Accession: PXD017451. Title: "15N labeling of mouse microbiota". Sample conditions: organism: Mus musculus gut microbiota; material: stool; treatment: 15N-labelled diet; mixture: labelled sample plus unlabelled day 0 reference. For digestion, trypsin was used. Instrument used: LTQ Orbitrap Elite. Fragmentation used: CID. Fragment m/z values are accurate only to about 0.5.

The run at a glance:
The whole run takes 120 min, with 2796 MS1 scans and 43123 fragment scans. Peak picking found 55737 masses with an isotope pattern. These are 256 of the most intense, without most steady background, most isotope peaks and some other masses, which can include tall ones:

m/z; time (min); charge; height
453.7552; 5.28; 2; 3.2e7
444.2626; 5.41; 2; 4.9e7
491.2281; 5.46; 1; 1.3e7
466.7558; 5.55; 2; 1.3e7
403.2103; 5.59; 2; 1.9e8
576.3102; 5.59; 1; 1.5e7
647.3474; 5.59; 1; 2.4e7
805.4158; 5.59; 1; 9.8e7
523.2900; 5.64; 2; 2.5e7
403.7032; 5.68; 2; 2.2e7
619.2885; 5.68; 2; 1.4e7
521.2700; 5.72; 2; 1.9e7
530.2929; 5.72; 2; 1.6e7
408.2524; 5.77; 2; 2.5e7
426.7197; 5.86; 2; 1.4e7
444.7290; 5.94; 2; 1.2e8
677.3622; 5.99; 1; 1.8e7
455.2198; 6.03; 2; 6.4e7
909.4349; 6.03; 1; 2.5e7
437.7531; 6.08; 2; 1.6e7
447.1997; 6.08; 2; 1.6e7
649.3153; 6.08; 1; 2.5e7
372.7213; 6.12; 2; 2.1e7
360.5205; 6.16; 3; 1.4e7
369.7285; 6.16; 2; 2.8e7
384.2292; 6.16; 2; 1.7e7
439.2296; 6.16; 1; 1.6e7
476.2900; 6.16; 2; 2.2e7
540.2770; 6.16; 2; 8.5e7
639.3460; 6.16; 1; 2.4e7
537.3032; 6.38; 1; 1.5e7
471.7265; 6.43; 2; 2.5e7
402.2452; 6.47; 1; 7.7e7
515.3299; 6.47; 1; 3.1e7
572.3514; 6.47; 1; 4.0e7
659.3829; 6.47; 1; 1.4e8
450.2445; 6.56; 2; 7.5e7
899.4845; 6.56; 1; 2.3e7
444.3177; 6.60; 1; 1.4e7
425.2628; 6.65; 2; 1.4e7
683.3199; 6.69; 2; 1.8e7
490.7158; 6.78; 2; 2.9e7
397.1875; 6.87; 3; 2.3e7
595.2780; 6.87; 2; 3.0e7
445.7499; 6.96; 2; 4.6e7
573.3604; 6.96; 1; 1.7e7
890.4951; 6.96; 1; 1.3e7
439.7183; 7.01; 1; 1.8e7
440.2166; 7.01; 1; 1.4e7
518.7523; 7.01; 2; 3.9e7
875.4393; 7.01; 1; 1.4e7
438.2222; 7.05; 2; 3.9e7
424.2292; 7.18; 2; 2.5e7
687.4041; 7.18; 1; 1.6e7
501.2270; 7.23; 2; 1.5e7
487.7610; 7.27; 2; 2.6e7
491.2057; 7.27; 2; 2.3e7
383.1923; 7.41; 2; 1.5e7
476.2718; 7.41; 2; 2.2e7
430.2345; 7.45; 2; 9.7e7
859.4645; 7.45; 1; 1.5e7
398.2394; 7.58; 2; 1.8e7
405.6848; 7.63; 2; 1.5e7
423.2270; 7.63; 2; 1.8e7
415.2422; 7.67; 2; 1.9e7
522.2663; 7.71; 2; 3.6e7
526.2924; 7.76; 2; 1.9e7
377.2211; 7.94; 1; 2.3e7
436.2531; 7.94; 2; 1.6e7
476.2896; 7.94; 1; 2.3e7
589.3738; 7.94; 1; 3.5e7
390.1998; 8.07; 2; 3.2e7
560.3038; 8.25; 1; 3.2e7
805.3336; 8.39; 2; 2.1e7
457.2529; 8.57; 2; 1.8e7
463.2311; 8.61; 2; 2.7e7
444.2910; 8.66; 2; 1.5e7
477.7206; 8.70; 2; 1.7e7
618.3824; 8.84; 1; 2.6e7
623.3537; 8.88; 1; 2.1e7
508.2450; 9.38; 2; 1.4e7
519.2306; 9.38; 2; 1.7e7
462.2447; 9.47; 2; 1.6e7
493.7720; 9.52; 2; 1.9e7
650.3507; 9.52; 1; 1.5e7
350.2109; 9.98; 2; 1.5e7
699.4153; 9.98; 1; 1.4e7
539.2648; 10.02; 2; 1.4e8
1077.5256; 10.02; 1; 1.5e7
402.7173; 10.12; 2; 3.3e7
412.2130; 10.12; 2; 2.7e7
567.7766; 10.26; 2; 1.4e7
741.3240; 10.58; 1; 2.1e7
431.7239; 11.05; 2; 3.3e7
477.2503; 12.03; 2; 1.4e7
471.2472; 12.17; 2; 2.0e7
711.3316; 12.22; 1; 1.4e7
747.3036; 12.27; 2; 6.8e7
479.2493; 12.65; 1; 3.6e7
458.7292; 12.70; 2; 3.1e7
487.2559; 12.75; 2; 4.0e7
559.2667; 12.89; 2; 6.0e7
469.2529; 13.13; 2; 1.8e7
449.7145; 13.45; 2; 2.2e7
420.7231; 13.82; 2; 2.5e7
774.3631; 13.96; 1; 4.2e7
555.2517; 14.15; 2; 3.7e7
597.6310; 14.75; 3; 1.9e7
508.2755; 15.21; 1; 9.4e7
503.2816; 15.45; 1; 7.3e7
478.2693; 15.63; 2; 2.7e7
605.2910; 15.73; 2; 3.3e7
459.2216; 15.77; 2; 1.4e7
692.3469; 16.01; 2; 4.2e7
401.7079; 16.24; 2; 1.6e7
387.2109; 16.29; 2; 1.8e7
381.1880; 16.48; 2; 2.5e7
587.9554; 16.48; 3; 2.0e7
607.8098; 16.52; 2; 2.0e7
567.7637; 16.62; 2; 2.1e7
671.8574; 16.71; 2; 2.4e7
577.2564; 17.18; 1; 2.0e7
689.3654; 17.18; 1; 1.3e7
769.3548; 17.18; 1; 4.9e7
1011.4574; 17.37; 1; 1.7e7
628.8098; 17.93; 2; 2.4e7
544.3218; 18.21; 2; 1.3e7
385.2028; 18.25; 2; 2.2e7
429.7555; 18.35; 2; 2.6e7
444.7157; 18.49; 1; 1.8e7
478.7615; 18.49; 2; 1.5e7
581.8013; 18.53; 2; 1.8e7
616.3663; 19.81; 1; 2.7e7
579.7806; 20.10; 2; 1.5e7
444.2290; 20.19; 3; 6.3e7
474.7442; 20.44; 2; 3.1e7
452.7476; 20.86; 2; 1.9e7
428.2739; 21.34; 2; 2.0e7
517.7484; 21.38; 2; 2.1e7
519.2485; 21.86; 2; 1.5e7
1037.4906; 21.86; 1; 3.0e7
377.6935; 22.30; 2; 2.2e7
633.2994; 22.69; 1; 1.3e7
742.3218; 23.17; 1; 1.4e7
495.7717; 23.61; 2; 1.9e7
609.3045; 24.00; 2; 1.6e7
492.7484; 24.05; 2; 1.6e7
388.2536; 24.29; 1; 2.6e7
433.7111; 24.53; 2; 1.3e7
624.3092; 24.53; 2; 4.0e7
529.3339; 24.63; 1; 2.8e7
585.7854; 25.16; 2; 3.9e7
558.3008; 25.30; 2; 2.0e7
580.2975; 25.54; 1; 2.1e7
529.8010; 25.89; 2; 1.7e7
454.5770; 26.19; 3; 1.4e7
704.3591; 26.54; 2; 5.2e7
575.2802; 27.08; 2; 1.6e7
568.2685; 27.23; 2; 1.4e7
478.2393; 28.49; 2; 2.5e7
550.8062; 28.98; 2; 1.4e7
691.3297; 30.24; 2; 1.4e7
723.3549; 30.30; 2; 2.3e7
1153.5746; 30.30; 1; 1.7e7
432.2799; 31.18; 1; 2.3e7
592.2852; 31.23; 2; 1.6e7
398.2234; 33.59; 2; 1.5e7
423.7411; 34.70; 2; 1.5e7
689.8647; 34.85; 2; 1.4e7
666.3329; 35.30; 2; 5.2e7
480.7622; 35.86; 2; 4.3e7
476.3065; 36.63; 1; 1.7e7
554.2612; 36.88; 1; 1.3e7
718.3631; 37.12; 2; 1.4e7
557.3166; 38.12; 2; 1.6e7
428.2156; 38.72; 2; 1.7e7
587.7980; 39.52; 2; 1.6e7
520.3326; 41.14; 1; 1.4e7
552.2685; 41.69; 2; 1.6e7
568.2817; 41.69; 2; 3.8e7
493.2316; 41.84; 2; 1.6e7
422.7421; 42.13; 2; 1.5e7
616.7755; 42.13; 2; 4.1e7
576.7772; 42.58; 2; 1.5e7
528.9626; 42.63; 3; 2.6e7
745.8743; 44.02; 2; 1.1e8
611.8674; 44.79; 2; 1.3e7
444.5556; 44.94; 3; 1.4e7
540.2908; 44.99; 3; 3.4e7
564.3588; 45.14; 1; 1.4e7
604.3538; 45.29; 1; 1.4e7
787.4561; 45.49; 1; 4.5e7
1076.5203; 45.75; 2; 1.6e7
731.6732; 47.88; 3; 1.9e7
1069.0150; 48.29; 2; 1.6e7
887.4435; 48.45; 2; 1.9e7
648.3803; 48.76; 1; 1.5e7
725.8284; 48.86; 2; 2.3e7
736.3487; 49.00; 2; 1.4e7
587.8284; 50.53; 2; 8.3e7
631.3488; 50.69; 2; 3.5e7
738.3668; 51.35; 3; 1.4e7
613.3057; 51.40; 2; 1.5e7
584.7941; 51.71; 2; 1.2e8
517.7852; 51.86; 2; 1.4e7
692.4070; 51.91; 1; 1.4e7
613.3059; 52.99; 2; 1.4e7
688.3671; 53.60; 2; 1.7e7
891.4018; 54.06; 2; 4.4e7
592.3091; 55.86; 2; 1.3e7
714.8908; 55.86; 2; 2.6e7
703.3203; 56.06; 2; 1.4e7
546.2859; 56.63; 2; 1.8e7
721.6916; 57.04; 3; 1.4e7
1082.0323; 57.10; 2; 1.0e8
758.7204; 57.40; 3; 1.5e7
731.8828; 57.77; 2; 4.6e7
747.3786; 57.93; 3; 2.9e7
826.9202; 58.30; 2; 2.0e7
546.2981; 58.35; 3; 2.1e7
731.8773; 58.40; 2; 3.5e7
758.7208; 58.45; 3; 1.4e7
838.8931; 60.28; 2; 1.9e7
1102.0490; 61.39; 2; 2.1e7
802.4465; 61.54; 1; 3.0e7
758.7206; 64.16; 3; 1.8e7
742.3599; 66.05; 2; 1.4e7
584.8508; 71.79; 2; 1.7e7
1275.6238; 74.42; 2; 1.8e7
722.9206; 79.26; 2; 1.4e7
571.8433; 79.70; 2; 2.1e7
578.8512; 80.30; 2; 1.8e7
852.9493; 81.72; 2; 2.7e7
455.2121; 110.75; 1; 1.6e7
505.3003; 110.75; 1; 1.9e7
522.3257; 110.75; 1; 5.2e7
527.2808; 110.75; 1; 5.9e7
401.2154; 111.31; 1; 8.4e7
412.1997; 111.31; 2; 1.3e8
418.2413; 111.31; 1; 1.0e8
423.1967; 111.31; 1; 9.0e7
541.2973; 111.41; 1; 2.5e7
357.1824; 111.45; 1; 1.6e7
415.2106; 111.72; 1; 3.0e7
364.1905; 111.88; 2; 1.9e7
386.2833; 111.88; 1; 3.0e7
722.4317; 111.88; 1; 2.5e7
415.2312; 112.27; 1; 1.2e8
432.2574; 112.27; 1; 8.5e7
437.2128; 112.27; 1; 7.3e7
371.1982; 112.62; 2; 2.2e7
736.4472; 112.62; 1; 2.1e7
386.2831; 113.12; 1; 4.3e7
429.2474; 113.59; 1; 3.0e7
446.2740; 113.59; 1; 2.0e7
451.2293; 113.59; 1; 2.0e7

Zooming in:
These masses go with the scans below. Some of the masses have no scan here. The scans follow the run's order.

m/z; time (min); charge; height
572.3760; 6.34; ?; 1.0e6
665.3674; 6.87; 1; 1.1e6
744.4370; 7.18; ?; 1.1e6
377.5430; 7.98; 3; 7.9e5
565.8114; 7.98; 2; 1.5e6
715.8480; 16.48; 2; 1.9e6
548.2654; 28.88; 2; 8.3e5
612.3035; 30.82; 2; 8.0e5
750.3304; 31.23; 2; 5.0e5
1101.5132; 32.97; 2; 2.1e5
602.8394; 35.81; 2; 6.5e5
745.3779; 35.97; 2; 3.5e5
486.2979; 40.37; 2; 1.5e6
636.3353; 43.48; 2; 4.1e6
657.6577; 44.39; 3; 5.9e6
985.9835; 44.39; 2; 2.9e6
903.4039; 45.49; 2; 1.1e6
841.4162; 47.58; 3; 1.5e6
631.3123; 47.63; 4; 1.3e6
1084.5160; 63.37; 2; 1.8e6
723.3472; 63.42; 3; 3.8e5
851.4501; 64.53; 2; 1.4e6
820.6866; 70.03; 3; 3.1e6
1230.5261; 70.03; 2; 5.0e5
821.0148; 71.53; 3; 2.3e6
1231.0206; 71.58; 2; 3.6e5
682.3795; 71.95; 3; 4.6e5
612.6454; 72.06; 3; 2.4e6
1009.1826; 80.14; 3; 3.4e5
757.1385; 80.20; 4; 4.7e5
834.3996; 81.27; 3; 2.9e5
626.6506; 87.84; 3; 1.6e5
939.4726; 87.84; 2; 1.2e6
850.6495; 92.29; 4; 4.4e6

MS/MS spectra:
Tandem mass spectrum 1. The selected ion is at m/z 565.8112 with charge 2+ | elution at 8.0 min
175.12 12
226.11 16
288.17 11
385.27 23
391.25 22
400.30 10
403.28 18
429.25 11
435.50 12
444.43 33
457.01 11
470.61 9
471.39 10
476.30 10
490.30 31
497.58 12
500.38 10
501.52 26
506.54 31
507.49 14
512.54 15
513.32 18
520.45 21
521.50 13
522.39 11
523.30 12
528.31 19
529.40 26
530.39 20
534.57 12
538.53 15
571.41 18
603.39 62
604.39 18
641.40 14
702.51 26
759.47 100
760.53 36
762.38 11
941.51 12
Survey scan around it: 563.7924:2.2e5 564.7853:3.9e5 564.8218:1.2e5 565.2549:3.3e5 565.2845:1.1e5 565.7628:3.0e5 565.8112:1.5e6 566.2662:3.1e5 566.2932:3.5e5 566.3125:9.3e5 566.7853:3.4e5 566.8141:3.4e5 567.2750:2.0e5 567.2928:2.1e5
Peak labels: 175.12 y1 | 226.11 b3-H2O | 391.25 y3 | 429.25 b5 | 444.43 y8²⁺ | 490.30 y4 | 528.31 b6 | 603.39 y5 | 604.39 y5 isotope | 641.40 b7 | 702.51 y6 | 759.47 y7 | 760.53 y7 isotope
Call: GADKGVLVTDR, 99%

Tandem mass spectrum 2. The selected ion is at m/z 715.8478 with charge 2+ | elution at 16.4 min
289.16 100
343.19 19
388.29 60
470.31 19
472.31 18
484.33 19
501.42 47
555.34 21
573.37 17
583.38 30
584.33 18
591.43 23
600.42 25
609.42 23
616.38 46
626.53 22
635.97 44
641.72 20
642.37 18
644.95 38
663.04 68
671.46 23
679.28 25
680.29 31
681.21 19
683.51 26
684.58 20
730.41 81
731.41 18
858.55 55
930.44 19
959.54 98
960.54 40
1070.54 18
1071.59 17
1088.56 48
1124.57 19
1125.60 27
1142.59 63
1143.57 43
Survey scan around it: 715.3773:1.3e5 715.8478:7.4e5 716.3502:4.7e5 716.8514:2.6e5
Peak labels: 289.16 y3 | 343.19 b4 | 388.29 y4 | 472.31 b5 | 484.33 y5-NH3 | 501.42 y5 | 555.34 b6-H2O | 573.37 b6 | 609.42 y11²⁺ | 616.38 y6 | 644.95 y12²⁺ | 671.46 y13-H2O²⁺ | 680.29 y13²⁺ | 730.41 y7 | 731.41 y7 isotope | 858.55 y8 | 930.44 b9 | 959.54 y9 | 960.54 y9 isotope | 1070.54 y10-H2O | 1088.56 y10 | 1124.57 b11-H2O | 1125.60 b11-NH3 | 1142.59 b11 | 1143.57 b11 isotope
Call: AAAEETQNDLVGGR, 99%

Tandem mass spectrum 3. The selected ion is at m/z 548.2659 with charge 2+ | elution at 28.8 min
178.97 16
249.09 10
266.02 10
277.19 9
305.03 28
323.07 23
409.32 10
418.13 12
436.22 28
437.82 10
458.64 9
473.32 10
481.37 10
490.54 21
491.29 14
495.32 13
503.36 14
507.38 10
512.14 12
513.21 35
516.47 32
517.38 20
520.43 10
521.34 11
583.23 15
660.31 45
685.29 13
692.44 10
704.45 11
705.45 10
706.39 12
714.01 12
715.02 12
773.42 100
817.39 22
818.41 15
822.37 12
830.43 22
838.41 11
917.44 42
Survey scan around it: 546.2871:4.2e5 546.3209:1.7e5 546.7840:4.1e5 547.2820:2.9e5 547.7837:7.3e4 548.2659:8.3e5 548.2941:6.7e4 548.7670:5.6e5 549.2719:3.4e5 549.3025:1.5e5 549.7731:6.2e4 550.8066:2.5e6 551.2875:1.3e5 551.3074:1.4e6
Peak labels: 178.97 y1 | 266.02 y2 | 305.03 y3-H2O | 323.07 y3 | 418.13 y4-H2O | 436.22 y4 | 495.32 b5-H2O | 513.21 b5 | 583.23 y5 | 660.31 b6 | 773.42 b7 | 830.43 b8 | 838.41 y8 | 917.44 b9
Call: RTPSAFLGSC(cam), 99%

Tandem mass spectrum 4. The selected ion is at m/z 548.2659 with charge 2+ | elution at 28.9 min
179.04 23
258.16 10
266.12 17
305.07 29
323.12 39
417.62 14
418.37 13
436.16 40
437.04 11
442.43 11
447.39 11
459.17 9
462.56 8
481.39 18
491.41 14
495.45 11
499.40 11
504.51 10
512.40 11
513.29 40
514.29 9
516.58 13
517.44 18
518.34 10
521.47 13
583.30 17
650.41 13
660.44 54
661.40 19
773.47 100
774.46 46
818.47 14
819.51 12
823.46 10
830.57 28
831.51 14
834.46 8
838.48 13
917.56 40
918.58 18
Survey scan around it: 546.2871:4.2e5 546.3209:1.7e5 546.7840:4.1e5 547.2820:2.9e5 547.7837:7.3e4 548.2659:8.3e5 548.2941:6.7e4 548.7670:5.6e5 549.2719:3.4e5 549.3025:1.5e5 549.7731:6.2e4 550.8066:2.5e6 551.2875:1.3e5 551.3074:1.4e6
The same precursor as scan 3 and at about the same time. Shared peaks include scan 3's b8, b9, y1, y2, y3, y4, y5 and y8.
Peak labels: 179.04 y1 | 258.16 b2 | 266.12 y2 | 323.12 y3 | 436.16 y4 | 437.04 y4 isotope | 513.29 b5 | 514.29 b5 isotope | 583.30 y5 | 660.44 b6 | 661.40 b6 isotope | 773.47 b7 | 774.46 b7 isotope | 830.57 b8 | 831.51 b8 isotope | 838.48 y8 | 917.56 b9 | 918.58 b9 isotope
Call: RTPSAFLGSC(cam), 99%

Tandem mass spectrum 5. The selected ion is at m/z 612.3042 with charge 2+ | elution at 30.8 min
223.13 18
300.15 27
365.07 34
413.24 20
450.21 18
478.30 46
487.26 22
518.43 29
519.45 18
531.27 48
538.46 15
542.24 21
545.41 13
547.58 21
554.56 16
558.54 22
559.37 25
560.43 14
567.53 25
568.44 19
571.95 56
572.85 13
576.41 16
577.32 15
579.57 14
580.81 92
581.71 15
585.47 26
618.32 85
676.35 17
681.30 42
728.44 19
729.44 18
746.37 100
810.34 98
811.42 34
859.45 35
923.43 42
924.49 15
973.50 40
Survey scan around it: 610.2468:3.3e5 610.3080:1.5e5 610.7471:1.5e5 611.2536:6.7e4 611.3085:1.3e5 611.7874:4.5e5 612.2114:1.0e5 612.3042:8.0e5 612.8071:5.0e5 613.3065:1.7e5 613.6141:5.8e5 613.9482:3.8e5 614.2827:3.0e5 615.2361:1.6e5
Peak labels: 223.13 a2 | 365.07 b3 | 450.21 a4 | 478.30 b4 | 487.26 y9²⁺ | 531.27 y5 | 618.32 y6 | 676.35 b6-NH3 | 746.37 y7 | 859.45 y8 | 973.50 y9
Call: SYNLQSGDALR, 99%

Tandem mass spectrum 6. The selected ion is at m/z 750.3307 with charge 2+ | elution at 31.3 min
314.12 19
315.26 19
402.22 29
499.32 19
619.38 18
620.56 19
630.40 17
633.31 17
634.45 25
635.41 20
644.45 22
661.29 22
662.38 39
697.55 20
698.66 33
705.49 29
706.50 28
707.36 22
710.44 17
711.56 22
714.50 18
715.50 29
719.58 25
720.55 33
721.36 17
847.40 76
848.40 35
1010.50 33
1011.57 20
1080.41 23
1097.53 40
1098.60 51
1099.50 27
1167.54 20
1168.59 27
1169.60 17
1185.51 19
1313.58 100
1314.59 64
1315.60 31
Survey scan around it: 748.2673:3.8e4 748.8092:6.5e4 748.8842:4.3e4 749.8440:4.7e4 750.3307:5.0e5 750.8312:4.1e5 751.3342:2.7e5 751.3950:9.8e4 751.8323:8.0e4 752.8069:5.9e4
Peak labels: 314.12 b3-H2O | 315.26 y3 | 402.22 y4 | 620.56 y12²⁺ | 630.40 y6 | 710.44 b7 | 847.40 y8 | 848.40 y8 isotope | 1010.50 y9 | 1011.57 y9 isotope | 1080.41 b10-H2O | 1097.53 y10 | 1098.60 b10 | 1099.50 b10 isotope | 1167.54 b11-H2O | 1168.59 y11 | 1169.60 y11 isotope | 1185.51 b11 | 1313.58 b12 | 1314.59 b12 isotope
Call: EMAASYGC(cam)DISKPA, 99%

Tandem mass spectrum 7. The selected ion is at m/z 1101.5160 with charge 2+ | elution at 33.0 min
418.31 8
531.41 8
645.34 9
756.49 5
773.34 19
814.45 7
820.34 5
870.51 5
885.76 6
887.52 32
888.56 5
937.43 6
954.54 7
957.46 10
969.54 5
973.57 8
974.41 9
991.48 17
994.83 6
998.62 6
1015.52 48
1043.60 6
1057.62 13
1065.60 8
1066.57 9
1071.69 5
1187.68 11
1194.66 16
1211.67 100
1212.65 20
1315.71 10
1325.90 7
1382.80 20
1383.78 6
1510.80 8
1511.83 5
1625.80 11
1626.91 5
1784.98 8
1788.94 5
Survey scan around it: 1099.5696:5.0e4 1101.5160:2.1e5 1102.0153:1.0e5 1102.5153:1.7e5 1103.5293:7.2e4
Peak labels: 418.31 y3 | 531.41 y4 | 645.34 y5 | 756.49 y6-NH3 | 773.34 y6 | 820.34 b7 | 870.51 y7-NH3 | 887.52 y7 | 888.56 y7 isotope | 973.57 b9-H2O | 974.41 b9-NH3 | 991.48 b9 | 998.62 y8-NH3 | 1015.52 y8 | 1187.68 b11 | 1194.66 y10-NH3 | 1211.67 y10 | 1212.65 y10 isotope | 1315.71 b12 | 1325.90 y11 | 1382.80 y12 | 1383.78 y12 isotope | 1510.80 y13 | 1511.83 y13 isotope | 1625.80 y14 | 1626.91 y14 isotope | 1784.98 b16 | 1788.94 y15
Call: VNAEYDQGNPVQNQNLNER, 99%

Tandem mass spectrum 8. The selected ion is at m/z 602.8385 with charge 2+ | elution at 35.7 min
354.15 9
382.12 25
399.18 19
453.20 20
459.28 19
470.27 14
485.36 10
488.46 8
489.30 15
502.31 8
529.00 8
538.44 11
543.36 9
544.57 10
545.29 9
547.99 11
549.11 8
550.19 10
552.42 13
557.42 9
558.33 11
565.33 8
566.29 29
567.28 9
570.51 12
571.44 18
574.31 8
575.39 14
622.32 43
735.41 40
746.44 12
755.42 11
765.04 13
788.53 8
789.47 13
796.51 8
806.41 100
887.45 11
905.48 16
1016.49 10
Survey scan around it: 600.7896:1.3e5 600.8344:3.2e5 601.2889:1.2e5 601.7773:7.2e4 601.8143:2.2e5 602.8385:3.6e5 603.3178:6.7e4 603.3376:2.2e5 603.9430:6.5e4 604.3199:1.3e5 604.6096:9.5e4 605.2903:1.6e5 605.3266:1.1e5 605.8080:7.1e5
Peak labels: 382.12 b5-NH3 | 399.18 b5 | 453.20 b6-NH3 or y8²⁺ | 459.28 y4 | 470.27 b6 | 565.33 b7-H2O | 566.29 b7-NH3 | 567.28 b7-NH3 isotope | 574.31 y11²⁺ | 622.32 y5 | 735.41 y6 | 746.44 b8 | 806.41 y7 | 905.48 y8
Call: GAGNVAIYAIQK, 99%

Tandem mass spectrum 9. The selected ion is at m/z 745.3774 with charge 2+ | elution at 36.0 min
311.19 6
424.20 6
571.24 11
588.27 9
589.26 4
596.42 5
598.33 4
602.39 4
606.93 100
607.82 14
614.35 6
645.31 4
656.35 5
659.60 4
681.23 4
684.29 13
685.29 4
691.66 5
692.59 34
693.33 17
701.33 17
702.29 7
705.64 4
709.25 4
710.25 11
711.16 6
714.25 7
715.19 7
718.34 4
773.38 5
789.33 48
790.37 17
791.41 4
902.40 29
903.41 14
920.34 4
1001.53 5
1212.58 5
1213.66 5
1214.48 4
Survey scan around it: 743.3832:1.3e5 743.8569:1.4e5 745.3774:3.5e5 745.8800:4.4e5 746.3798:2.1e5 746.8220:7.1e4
Peak labels: 571.24 b5-NH3 | 588.27 b5 | 589.26 b5 isotope | 606.93 y11²⁺ | 684.29 b6-NH3 | 685.29 b6-NH3 isotope | 701.33 b6 | 702.29 b6 isotope | 789.33 y7 | 790.37 y7 isotope | 902.40 y8 | 903.41 y8 isotope | 1001.53 y9 | 1212.58 y11 | 1213.66 y11 isotope
Call: YNPNVLPVQC(cam)TGK, 90%

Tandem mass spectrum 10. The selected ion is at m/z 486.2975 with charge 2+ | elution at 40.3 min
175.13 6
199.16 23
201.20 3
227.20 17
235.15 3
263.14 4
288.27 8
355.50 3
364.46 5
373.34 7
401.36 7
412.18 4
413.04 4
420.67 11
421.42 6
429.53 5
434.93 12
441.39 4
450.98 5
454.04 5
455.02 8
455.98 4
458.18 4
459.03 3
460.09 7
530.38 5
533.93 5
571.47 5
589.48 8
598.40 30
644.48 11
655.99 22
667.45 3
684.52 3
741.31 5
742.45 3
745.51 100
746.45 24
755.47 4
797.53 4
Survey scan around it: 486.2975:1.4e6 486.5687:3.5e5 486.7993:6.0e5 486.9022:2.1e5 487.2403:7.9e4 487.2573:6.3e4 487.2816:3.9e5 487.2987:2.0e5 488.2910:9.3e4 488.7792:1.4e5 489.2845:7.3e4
Peak labels: 175.13 y1 | 199.16 a2 | 227.20 b2 | 288.27 y2 | 373.34 y6²⁺ | 401.36 y3 | 530.38 y4 | 571.47 b5 | 644.48 y5 | 667.45 b6-NH3 | 684.52 b6 | 745.51 y6 | 746.45 y6 isotope | 797.53 b7
Call: LITNELIR, 90%; LLSDAAILR, 5%

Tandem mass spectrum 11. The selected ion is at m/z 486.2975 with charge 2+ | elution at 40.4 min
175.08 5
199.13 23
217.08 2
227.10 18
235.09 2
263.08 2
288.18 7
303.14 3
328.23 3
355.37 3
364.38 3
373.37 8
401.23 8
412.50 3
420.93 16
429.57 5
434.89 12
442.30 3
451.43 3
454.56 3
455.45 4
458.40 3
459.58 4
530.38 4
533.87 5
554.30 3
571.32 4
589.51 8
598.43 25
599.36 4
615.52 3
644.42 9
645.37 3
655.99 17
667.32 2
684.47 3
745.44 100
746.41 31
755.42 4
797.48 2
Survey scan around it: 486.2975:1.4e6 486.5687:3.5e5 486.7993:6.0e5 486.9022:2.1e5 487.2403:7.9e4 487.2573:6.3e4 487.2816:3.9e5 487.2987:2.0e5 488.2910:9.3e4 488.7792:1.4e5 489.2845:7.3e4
The same precursor as scan 10 and at about the same time. Recurring here: scan 10's b6, b7, y1, y2, y3, y4, y5 and y6.
Peak labels: 175.08 y1 | 199.13 a2 | 227.10 b2 | 288.18 y2 | 328.23 b3 | 401.23 y3 | 420.93 y7-H2O²⁺ | 442.30 b4 | 530.38 y4 | 554.30 b5-NH3 | 571.32 b5 | 644.42 y5 | 645.37 y5 isotope | 667.32 b6-NH3 | 684.47 b6 | 745.44 y6 | 746.41 y6 isotope | 797.48 b7
Call: LITNELIR, 99%

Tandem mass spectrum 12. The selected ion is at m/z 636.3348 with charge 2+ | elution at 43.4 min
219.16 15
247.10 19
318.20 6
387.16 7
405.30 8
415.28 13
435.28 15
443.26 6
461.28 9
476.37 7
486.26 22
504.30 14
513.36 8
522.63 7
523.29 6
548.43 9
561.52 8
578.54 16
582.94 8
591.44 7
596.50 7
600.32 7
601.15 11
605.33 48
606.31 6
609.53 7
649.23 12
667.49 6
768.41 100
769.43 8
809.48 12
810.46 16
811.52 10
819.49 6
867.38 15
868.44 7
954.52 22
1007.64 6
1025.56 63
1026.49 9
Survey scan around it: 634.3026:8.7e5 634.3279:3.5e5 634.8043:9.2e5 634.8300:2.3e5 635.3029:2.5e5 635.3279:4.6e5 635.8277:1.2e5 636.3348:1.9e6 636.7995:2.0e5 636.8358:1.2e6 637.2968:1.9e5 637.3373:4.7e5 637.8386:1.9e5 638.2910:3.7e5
Peak labels: 219.16 a2 | 247.10 b2 | 318.20 b3 | 387.16 b4-H2O | 405.30 b4 | 435.28 y5 | 476.37 a5 | 486.26 b5-H2O | 504.30 b5 | 513.36 y11²⁺ | 548.43 y6 | 605.33 y7 | 606.31 y7 isotope | 667.49 b6 | 768.41 y8 | 769.43 y8 isotope | 809.48 a8 | 819.49 b8-H2O | 867.38 y9 | 868.44 y9 isotope | 954.52 y10 | 1007.64 y11-H2O | 1025.56 y11 | 1026.49 y11 isotope
Call: FVASVYGLSGSGK, 99%

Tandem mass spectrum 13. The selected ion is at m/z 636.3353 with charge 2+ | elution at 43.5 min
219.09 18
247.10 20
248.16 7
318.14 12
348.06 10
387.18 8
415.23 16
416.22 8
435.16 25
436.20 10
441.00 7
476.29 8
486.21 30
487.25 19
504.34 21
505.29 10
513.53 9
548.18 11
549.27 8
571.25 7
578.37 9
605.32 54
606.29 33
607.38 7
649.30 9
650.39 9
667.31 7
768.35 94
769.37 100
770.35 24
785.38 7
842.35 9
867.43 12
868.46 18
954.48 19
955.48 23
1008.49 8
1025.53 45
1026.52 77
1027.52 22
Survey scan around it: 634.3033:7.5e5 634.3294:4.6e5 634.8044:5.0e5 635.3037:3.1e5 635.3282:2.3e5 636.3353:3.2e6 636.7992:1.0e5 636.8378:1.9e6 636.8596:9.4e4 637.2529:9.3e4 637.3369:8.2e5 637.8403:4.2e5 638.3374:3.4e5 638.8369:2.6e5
Same precursor as scan 12 and at about the same time. The peaks in common include scan 12's y5, y6, y7, y8, y9, y10, y11 and y11²⁺.
Peak labels: 219.09 a2 | 247.10 b2 | 318.14 b3 | 348.06 y4 | 387.18 b4-H2O | 435.16 y5 | 436.20 y5 isotope | 476.29 a5 | 486.21 b5-H2O | 504.34 b5 | 513.53 y11²⁺ | 548.18 y6 | 605.32 y7 | 649.30 b6-H2O | 667.31 b6 | 768.35 y8 | 867.43 y9 | 954.48 y10 | 1008.49 y11-NH3 | 1025.53 y11
Call: FVASVYGLSGSGK, 99%

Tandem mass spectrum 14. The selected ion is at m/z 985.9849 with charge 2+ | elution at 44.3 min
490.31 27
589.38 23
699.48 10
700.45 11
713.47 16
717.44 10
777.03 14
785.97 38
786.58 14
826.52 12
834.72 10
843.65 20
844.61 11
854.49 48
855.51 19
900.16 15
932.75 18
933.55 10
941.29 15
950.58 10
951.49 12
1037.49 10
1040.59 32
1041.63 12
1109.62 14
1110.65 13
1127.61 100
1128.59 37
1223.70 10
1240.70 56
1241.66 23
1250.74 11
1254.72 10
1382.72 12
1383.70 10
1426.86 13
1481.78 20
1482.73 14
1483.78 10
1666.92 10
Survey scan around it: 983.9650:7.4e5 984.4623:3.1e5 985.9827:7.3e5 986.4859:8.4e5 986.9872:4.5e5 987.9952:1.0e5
Peak labels: 490.31 y5 | 589.38 y6 | 699.48 y7-H2O | 700.45 y7-NH3 | 713.47 b7-H2O | 717.44 y7 | 777.03 y15-H2O²⁺ | 785.97 y15²⁺ | 826.52 b8-H2O | 843.65 y16²⁺ | 854.49 y8 | 855.51 y8 isotope | 900.16 y17²⁺ | 950.58 y18²⁺ | 951.49 y9-H2O | 1040.59 y10 | 1041.63 y10 isotope | 1109.62 y11-H2O | 1127.61 y11 | 1128.59 y11 isotope | 1223.70 y12-NH3 | 1240.70 y12 | 1241.66 y12 isotope | 1254.72 b12 | 1382.72 b13 | 1383.70 b13 isotope | 1426.86 y13 | 1481.78 b14 | 1482.73 b14 isotope | 1483.78 y14 | 1666.92 b16
Call: ATIDSGWLSADHQVGQTGK, 99%

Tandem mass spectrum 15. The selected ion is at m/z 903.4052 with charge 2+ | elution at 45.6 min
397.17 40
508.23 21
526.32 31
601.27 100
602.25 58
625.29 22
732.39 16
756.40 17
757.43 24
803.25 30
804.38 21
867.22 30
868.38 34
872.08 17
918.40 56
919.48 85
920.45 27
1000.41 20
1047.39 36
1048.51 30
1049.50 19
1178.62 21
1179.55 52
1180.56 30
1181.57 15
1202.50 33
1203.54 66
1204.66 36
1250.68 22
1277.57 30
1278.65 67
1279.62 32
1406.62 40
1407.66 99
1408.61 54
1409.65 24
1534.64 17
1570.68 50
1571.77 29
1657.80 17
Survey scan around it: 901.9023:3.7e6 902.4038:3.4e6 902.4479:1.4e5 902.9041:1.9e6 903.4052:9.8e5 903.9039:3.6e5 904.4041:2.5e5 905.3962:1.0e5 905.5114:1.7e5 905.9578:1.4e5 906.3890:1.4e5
Peak labels: 397.17 y3 | 508.23 y4-H2O | 526.32 y4 | 601.27 b5 | 625.29 y5 | 756.40 y6 | 1571.77 b13
Call: IRDTDM(ox)ATEMVEYSK via the M+1 peak, 85%

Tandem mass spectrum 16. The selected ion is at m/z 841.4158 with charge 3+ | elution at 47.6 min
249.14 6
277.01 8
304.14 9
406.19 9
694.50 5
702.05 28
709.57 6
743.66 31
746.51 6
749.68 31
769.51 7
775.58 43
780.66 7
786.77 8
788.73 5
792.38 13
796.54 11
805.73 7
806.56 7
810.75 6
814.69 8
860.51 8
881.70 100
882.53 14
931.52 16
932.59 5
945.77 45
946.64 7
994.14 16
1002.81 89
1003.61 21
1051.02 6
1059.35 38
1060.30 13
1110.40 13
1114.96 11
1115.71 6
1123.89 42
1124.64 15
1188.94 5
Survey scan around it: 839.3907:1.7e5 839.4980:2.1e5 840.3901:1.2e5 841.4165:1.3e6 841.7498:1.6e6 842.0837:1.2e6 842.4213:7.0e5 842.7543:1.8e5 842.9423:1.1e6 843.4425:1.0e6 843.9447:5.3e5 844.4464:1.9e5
Peak labels: 249.14 a2 | 277.01 b2 | 304.14 y2 | 406.19 b3 | 702.05 y12²⁺ | 746.51 y6 | 749.68 y19³⁺ | 775.58 y13²⁺ | 792.38 y20³⁺ | 796.54 b13²⁺ | 860.51 b7 | 881.70 y15²⁺ | 931.52 y8 | 932.59 y8 isotope | 945.77 y16²⁺ | 1002.81 y17²⁺ | 1059.35 y18²⁺ | 1110.40 b19²⁺ | 1114.96 y19-H2O²⁺ or y19-NH3²⁺ | 1123.89 y19²⁺
Call: FEEINKVLFGREEGQQQGEER, 99%

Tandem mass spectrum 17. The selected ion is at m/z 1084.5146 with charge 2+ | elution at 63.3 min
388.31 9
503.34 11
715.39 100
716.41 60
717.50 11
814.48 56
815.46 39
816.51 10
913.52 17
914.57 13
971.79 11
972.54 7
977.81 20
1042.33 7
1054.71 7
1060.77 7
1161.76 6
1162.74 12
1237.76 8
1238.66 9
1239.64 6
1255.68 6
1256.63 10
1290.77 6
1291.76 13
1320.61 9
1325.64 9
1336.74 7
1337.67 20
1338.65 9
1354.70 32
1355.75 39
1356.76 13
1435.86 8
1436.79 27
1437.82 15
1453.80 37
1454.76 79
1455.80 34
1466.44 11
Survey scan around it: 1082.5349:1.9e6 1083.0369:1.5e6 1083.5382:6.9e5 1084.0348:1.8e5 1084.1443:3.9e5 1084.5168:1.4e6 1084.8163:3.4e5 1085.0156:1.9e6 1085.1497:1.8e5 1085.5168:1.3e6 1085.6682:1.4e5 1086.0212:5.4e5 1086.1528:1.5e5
Peak labels: 388.31 y4 | 503.34 y5 | 715.39 y7 or b7 | 814.48 y8 | 913.52 y9 | 1060.77 y10 | 1161.76 y11 | 1237.76 b11-H2O | 1238.66 b11-NH3 | 1239.64 b11-NH3 isotope | 1255.68 b11 | 1290.77 y12 | 1336.74 b12-H2O | 1337.67 b12-NH3 | 1338.65 b12-NH3 isotope | 1354.70 b12 | 1435.86 b13-H2O or y13-H2O | 1436.79 b13-NH3 or y13-NH3 | 1453.80 y13
Call: NLATEEGYETFVVPDDVGGR, 90%

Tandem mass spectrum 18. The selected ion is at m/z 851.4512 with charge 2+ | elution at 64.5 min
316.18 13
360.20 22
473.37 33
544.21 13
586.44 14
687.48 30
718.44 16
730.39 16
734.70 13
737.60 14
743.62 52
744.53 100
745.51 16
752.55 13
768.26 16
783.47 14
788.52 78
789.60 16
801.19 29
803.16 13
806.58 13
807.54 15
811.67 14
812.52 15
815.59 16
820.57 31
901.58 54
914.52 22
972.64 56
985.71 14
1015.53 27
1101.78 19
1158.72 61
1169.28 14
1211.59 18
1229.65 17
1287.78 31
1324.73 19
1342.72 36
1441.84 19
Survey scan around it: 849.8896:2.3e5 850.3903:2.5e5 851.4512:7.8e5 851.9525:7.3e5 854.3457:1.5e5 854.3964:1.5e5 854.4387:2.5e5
Peak labels: 316.18 b3 | 360.20 y3 | 473.37 y4 | 544.21 b5 | 586.44 y5 | 687.48 y6 | 730.39 b7 | 783.47 b8-H2O | 788.52 y7 | 789.60 y7 isotope | 901.58 y8 | 914.52 b9 | 972.64 y9 | 1015.53 b10 | 1101.78 y10 | 1158.72 y11 | 1211.59 b12-H2O | 1229.65 b12 | 1287.78 y12 | 1324.73 b13-H2O | 1342.72 b13 | 1441.84 b14
Call: AEDVEGEALTTLIVNK, 99%

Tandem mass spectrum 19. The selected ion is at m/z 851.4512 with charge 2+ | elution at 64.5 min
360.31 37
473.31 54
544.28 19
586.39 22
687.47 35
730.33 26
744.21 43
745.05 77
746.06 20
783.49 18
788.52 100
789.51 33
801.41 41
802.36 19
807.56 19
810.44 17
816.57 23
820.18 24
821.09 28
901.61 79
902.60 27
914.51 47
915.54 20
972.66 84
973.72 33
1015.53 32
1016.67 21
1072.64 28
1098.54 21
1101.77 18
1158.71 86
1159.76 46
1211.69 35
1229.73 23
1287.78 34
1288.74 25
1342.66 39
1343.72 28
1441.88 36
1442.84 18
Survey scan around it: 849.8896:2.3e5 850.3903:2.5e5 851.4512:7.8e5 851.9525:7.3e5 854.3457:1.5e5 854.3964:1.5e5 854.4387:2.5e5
The same precursor as scan 18 and at about the same time. Shared peaks include that scan's y5, y6, y7, y8, y9, y10, y11 and y12.
Peak labels: 360.31 y3 | 473.31 y4 | 544.28 b5 | 586.39 y5 | 687.47 y6 | 730.33 b7 | 783.49 b8-H2O | 788.52 y7 | 789.51 y7 isotope | 801.41 b8 | 802.36 b8 isotope | 901.61 y8 | 902.60 y8 isotope | 914.51 b9 | 915.54 b9 isotope | 972.66 y9 | 973.72 y9 isotope | 1015.53 b10 | 1016.67 b10 isotope | 1098.54 b11-H2O | 1101.77 y10 | 1158.71 y11 | 1159.76 y11 isotope | 1229.73 b12 | 1287.78 y12 | 1288.74 y12 isotope | 1342.66 b13 | 1343.72 b13 isotope | 1441.88 b14 | 1442.84 b14 isotope
Call: AEDVEGEALTTLIVNK, 99%

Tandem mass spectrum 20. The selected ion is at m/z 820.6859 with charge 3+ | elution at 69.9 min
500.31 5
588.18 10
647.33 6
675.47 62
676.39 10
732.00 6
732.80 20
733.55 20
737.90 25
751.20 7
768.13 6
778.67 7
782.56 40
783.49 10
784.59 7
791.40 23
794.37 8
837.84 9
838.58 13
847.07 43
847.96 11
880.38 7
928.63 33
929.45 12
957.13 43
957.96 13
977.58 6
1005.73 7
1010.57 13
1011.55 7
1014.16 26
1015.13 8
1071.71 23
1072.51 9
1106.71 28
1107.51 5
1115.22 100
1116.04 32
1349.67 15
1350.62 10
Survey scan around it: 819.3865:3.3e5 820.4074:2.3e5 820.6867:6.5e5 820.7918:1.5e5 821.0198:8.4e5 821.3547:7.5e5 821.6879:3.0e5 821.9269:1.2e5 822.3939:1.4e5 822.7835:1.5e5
Peak labels: 500.31 y4 | 588.18 b6-NH3 | 647.33 y5 | 675.47 y11²⁺ | 732.80 y12²⁺ | 751.20 b7-NH3 | 768.13 b7 | 782.56 y13²⁺ | 794.37 y6 | 847.07 y14²⁺ | 880.38 b8-NH3 | 928.63 y15²⁺ | 957.13 y16²⁺ | 1010.57 y8 | 1011.55 y8 isotope | 1014.16 y17²⁺ | 1071.71 y18²⁺ | 1115.22 y19²⁺ | 1349.67 y11 | 1350.62 y11 isotope
Call: AC(cam)SDNGYEVDPEISEFFSTHR, 99%

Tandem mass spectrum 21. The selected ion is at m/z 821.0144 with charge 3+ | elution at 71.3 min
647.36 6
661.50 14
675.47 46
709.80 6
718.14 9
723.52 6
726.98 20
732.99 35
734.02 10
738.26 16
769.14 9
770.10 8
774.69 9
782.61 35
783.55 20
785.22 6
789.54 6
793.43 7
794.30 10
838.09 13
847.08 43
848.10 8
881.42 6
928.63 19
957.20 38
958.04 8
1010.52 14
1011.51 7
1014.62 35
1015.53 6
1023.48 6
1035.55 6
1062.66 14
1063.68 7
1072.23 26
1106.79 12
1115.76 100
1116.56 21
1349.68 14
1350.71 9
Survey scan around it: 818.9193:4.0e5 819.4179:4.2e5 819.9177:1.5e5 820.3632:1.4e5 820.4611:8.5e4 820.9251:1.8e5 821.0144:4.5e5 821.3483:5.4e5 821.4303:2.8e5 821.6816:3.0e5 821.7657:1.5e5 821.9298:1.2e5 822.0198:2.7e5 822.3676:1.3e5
Compared with scan 20, the neutral mass is about 0.99 Da heavier. Shared peaks include scan 20's y11, y11²⁺, y12²⁺, y13²⁺, y14²⁺, y15²⁺, y16²⁺ and y17²⁺.
Peak labels: 647.36 y5 | 675.47 y11²⁺ | 732.99 y12²⁺ | 769.14 b7 | 782.61 y13²⁺ | 794.30 y6 | 838.09 y14-H2O²⁺ | 847.08 y14²⁺ | 928.63 y15²⁺ | 957.20 y16²⁺ | 1010.52 y8 | 1011.51 y8 isotope | 1014.62 y17²⁺ | 1072.23 y18²⁺ | 1115.76 y19²⁺ | 1349.68 y11 | 1350.71 y11 isotope
Call: AC(cam)SDN(deam)GYEVDPEISEFFSTHR, 95%

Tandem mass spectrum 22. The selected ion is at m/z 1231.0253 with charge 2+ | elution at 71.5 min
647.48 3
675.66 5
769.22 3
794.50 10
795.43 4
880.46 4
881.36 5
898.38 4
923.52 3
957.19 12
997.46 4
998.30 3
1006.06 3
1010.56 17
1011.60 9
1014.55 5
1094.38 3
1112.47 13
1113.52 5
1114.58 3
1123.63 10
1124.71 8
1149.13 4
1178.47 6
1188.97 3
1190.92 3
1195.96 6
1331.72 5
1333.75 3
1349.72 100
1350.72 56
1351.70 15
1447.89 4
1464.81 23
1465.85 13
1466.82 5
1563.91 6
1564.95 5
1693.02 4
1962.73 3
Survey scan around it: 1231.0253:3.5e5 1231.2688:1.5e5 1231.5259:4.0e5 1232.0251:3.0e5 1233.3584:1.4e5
Same neutral mass as scan 21, at another charge and at about the same time. Shared peaks include that scan's b7, y5, y6, y8, y11, y11²⁺, y16²⁺ and y17²⁺.
Peak labels: 647.48 y5 | 675.66 y11²⁺ | 769.22 b7 | 794.50 y6 | 795.43 y6 isotope | 880.46 b8-H2O | 881.36 b8-NH3 | 898.38 b8 | 923.52 y7 | 957.19 y16²⁺ | 997.46 b9 | 998.30 b9 isotope | 1010.56 y8 | 1011.60 y8 isotope | 1014.55 y17²⁺ | 1094.38 b10-H2O | 1112.47 b10 | 1113.52 b10 isotope | 1123.63 y9 | 1124.71 y9 isotope | 1331.72 y11-H2O | 1349.72 y11 | 1350.72 y11 isotope | 1464.81 y12 | 1465.85 y12 isotope | 1563.91 y13 | 1564.95 y13 isotope
Call: AC(cam)SDN(deam)GYEVDPEISEFFSTHR, 85%

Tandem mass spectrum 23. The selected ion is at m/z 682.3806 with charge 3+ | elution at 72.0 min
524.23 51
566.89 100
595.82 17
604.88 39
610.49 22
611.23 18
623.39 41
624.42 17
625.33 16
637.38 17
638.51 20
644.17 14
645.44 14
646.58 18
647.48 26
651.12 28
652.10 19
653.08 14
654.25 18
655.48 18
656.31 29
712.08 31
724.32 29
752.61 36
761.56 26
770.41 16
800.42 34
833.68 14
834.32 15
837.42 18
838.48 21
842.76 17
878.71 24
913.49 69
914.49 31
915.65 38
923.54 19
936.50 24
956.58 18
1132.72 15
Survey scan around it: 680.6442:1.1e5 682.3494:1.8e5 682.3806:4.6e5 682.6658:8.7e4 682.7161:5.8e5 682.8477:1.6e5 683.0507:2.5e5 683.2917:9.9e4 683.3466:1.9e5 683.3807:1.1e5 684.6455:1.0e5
Peak labels: 524.23 y4 | 566.89 y10²⁺ | 595.82 b12-H2O²⁺ | 604.88 b12²⁺ | 623.39 y5 or y11²⁺ | 712.08 b14²⁺ | 724.32 y6 | 752.61 b15-H2O²⁺ | 761.56 b15²⁺ | 800.42 b8 | 837.42 y7 | 878.71 b17²⁺ | 913.49 b9 | 914.49 b9 isotope | 936.50 y8 | 1132.72 y10
Call: TADKGDVIIPVVITVYADR, 99%

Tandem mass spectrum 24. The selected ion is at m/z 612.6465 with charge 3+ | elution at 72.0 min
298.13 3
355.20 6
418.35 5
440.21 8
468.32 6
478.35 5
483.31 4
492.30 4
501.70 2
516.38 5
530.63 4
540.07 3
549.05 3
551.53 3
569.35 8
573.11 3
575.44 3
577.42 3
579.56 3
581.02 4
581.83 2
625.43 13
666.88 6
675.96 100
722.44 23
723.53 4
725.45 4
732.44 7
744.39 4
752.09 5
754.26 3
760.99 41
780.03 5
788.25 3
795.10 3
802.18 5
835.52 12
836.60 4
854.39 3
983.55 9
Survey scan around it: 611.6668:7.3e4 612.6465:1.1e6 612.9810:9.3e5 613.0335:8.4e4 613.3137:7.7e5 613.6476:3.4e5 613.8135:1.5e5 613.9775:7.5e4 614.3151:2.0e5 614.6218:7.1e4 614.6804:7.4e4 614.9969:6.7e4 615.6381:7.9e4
Peak labels: 298.13 b2-H2O | 355.20 b3-H2O | 418.35 y7²⁺ | 468.32 b4-H2O | 478.35 y4 | 569.35 b5-H2O | 625.43 y10²⁺ | 675.96 y11²⁺ | 722.44 y6 | 723.53 y6 isotope | 725.45 b6-H2O | 732.44 y12²⁺ | 760.99 y13²⁺ | 835.52 y7 | 836.60 y7 isotope | 983.55 b8-H2O
Call: EWGLTREELDQ(deam)FALK, 95%

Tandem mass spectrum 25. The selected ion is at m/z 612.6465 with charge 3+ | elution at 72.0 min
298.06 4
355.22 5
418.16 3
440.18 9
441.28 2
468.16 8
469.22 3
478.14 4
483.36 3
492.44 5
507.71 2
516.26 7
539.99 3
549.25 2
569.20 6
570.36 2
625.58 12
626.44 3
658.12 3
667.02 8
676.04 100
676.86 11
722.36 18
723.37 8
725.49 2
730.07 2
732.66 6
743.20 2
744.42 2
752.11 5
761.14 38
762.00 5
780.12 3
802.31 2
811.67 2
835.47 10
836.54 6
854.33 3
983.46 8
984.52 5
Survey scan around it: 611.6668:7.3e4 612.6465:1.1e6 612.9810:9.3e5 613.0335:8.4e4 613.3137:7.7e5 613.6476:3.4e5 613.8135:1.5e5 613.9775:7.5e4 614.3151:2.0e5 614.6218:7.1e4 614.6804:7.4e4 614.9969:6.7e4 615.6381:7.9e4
The same precursor as scan 24 and at about the same time. The peaks in common include that scan's y6, y7, y7²⁺, y10²⁺, y11²⁺, y12²⁺ and y13²⁺.
Peak labels: 298.06 b2-H2O | 355.22 b3-H2O | 418.16 y7²⁺ | 468.16 b4-H2O | 469.22 b4-H2O isotope | 569.20 b5-H2O | 570.36 b5-H2O isotope | 625.58 y10²⁺ | 667.02 y11-H2O²⁺ | 676.04 y11²⁺ | 722.36 y6 | 723.37 y6 isotope | 732.66 y12²⁺ | 761.14 y13²⁺ | 835.47 y7 | 836.54 y7 isotope | 983.46 b8-H2O | 984.52 b8-H2O isotope
Call: EWGLTREELDQ(deam)FALK, 98%

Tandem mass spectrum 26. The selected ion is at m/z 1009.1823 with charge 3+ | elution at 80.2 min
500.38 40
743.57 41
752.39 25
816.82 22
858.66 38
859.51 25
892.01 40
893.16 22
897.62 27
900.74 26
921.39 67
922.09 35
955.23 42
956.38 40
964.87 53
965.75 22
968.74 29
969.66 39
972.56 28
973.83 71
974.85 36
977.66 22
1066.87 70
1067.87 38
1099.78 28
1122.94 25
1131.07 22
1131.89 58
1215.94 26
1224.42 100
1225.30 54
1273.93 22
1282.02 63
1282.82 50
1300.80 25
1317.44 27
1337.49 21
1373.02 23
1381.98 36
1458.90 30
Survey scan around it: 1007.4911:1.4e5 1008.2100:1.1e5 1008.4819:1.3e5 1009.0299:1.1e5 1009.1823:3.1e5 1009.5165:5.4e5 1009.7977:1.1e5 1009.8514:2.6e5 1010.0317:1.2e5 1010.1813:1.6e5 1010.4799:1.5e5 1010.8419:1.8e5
Peak labels: 500.38 y4 | 743.57 y6 | 816.82 y21³⁺ | 858.66 y7 | 859.51 y7 isotope | 897.62 y23³⁺ | 900.74 y16²⁺ | 921.39 y24³⁺ | 955.23 y25³⁺ or b17-H2O²⁺ | 964.87 y17²⁺ | 968.74 y8-H2O | 969.66 y8-NH3 | 1066.87 y19²⁺ | 1099.78 y9 | 1131.07 y20²⁺ | 1224.42 y21²⁺ | 1282.02 y22²⁺ | 1300.80 y11 | 1458.90 y13
Call: YTAQDWEGFKELVSASNLQDKDLVLR, 90%

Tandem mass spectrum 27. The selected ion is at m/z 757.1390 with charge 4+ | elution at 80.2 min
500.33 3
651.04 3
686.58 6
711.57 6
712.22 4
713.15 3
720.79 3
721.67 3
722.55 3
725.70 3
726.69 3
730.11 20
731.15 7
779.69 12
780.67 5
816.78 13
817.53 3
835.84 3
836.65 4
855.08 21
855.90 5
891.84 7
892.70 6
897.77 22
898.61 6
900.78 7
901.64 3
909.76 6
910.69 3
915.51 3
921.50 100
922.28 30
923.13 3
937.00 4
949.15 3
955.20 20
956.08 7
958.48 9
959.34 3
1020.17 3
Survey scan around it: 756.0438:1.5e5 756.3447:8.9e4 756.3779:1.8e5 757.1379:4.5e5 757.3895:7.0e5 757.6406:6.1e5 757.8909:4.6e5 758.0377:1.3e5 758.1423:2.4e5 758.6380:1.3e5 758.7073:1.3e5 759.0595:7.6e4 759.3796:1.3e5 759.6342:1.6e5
Same neutral mass as scan 26, at another charge and at about the same time. Shared peaks include that scan's y4, y21³⁺ and y24³⁺.
Peak labels: 500.33 y4 | 730.11 y13²⁺ | 779.69 y14²⁺ | 816.78 y21³⁺ | 855.08 y22³⁺ or b15-NH3²⁺ | 897.77 y23³⁺ or b16-H2O²⁺ | 921.50 y24³⁺ | 955.20 b17-H2O²⁺ or y25³⁺
Call: YTAQDWEGFKELVSASNLQDKDLVLR, 99%

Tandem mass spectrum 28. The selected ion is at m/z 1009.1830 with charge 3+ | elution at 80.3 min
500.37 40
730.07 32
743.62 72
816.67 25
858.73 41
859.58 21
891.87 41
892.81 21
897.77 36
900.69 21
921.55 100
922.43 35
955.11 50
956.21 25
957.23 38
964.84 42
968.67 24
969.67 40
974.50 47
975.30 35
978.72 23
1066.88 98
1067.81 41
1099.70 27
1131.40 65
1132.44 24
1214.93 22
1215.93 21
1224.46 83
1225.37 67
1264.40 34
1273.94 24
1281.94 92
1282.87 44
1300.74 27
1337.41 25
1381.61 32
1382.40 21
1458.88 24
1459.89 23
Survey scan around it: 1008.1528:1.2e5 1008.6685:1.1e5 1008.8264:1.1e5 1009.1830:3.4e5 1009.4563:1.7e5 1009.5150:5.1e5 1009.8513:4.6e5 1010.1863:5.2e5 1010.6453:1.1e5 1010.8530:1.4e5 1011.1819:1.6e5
Same neutral mass as scan 27, at another charge and at about the same time. The peaks in common include that scan's y4, y13²⁺, y21³⁺ and y24³⁺.
Peak labels: 500.37 y4 | 730.07 y13²⁺ | 743.62 y6 | 816.67 y21³⁺ | 858.73 y7 | 859.58 y7 isotope | 897.77 y23³⁺ | 900.69 y16²⁺ | 921.55 y24³⁺ | 955.11 y25³⁺ or b17-H2O²⁺ | 964.84 y17²⁺ | 968.67 y8-H2O | 1066.88 y19²⁺ | 1099.70 y9 | 1131.40 y20²⁺ | 1224.46 y21²⁺ | 1281.94 y22²⁺ | 1300.74 y11 | 1381.61 y24²⁺ | 1458.88 y13 | 1459.89 y13 isotope
Call: YTAQDWEGFKELVSASNLQDKDLVLR, 99%

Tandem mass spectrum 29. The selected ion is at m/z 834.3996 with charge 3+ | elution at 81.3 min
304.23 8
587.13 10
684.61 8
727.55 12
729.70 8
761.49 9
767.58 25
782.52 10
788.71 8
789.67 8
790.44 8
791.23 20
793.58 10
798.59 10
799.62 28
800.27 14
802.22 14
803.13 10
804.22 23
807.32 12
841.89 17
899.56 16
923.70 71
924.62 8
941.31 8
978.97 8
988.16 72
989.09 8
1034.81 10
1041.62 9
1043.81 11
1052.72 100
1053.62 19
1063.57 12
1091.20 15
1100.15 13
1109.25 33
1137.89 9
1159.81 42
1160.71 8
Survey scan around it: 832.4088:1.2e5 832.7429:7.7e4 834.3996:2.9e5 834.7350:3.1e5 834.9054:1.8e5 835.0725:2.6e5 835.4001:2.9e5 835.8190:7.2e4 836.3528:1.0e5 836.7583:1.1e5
Peak labels: nothing assigned
Call: not identified

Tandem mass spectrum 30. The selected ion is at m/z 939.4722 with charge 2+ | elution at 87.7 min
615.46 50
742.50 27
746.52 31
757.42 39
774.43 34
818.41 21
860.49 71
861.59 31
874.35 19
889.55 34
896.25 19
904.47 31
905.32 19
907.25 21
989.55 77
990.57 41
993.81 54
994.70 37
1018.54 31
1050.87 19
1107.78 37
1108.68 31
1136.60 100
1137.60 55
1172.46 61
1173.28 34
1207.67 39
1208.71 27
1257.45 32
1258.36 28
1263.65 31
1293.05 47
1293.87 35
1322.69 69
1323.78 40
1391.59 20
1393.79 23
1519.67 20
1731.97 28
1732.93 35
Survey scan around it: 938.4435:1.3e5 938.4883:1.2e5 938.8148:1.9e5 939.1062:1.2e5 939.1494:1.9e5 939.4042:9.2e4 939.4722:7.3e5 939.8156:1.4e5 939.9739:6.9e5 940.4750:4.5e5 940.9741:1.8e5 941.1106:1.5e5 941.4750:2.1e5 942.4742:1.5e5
Peak labels: 615.46 y6 | 742.50 b7 | 746.52 y7 | 818.41 y15²⁺ | 860.49 y8 | 861.59 y8 isotope | 889.55 b8 | 989.55 y9 | 990.57 y9 isotope | 1018.54 b9 | 1136.60 y10 | 1137.60 y10 isotope | 1207.67 y11 | 1208.71 y11 isotope | 1263.65 b11 | 1322.69 y12 | 1323.78 y12 isotope | 1391.59 b13 | 1393.79 y13 | 1519.67 b14 | 1731.97 b16 or y16-NH3
Call: EIELADAFENMGAQLVK, 99%

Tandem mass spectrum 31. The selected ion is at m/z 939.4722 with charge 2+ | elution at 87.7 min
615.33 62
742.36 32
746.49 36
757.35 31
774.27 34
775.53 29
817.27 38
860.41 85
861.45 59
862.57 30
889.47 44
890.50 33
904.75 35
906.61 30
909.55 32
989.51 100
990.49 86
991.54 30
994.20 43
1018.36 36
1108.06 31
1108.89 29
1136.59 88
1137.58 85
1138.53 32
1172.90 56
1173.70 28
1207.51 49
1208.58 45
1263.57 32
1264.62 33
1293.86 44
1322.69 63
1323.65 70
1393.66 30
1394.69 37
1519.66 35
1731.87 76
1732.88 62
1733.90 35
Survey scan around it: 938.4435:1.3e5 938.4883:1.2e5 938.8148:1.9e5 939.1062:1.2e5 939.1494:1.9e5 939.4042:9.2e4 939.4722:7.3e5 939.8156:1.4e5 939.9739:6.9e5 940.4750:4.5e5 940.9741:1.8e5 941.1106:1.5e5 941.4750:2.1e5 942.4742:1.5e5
Same precursor as scan 30 and at about the same time. The peaks in common include scan 30's y6, y7, y8, y9, y10, y11, y12 and y13.
Peak labels: 615.33 y6 | 742.36 b7 | 746.49 y7 | 860.41 y8 | 861.45 y8 isotope | 889.47 b8 | 989.51 y9 | 1018.36 b9 | 1136.59 y10 | 1207.51 y11 | 1208.58 y11 isotope | 1263.57 b11 | 1322.69 y12 | 1393.66 y13 | 1519.66 b14 | 1731.87 b16 | 1732.88 b16 isotope
Call: EIELADAFENMGAQLVK, 99%

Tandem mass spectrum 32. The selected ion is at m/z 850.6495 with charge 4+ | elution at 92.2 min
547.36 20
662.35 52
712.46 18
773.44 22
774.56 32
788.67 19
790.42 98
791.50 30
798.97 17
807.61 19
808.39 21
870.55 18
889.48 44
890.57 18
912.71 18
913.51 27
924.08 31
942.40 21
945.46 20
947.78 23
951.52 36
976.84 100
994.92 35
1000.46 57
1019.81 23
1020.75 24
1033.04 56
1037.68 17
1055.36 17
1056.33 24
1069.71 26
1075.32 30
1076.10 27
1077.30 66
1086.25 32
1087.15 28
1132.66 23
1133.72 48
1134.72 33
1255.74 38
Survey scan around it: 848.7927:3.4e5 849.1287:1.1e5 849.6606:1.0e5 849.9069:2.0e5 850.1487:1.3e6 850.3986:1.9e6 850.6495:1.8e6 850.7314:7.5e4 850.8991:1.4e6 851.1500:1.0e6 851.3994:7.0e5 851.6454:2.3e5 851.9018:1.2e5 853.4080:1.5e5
Peak labels: nothing assigned
Call: unidentified

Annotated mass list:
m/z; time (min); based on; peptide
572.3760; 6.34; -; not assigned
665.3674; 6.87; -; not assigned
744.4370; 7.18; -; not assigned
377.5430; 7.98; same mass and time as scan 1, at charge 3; GADKGVLVTDR
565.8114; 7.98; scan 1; GADKGVLVTDR
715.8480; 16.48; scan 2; AAAEETQNDLVGGR
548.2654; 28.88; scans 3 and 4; RTPSAFLGSC(cam)
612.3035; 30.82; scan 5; SYNLQSGDALR
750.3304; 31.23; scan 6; EMAASYGC(cam)DISKPA
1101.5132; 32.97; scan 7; VNAEYDQGNPVQNQNLNER
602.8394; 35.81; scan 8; GAGNVAIYAIQK
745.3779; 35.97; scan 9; YNPNVLPVQC(cam)TGK
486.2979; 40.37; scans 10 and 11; LITNELIR
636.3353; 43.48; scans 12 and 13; FVASVYGLSGSGK
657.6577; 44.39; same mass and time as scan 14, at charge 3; ATIDSGWLSADHQVGQTGK
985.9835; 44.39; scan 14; ATIDSGWLSADHQVGQTGK
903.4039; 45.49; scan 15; IRDTDM(ox)ATEMVEYSK via the M+1 peak
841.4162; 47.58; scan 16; FEEINKVLFGREEGQQQGEER
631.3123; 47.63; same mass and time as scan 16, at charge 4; FEEINKVLFGREEGQQQGEER
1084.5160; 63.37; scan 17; NLATEEGYETFVVPDDVGGR
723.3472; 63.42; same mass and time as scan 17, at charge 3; NLATEEGYETFVVPDDVGGR
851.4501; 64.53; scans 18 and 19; AEDVEGEALTTLIVNK
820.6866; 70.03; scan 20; AC(cam)SDNGYEVDPEISEFFSTHR
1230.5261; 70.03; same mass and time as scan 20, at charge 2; AC(cam)SDNGYEVDPEISEFFSTHR
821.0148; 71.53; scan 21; AC(cam)SDN(deam)GYEVDPEISEFFSTHR
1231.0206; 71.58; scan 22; AC(cam)SDN(deam)GYEVDPEISEFFSTHR
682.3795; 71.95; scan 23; TADKGDVIIPVVITVYADR
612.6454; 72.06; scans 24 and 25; EWGLTREELDQ(deam)FALK
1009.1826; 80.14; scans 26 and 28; YTAQDWEGFKELVSASNLQDKDLVLR
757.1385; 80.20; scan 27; YTAQDWEGFKELVSASNLQDKDLVLR
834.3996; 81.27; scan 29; not assigned
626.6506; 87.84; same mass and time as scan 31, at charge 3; EIELADAFENMGAQLVK
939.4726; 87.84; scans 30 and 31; EIELADAFENMGAQLVK
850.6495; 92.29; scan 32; not assigned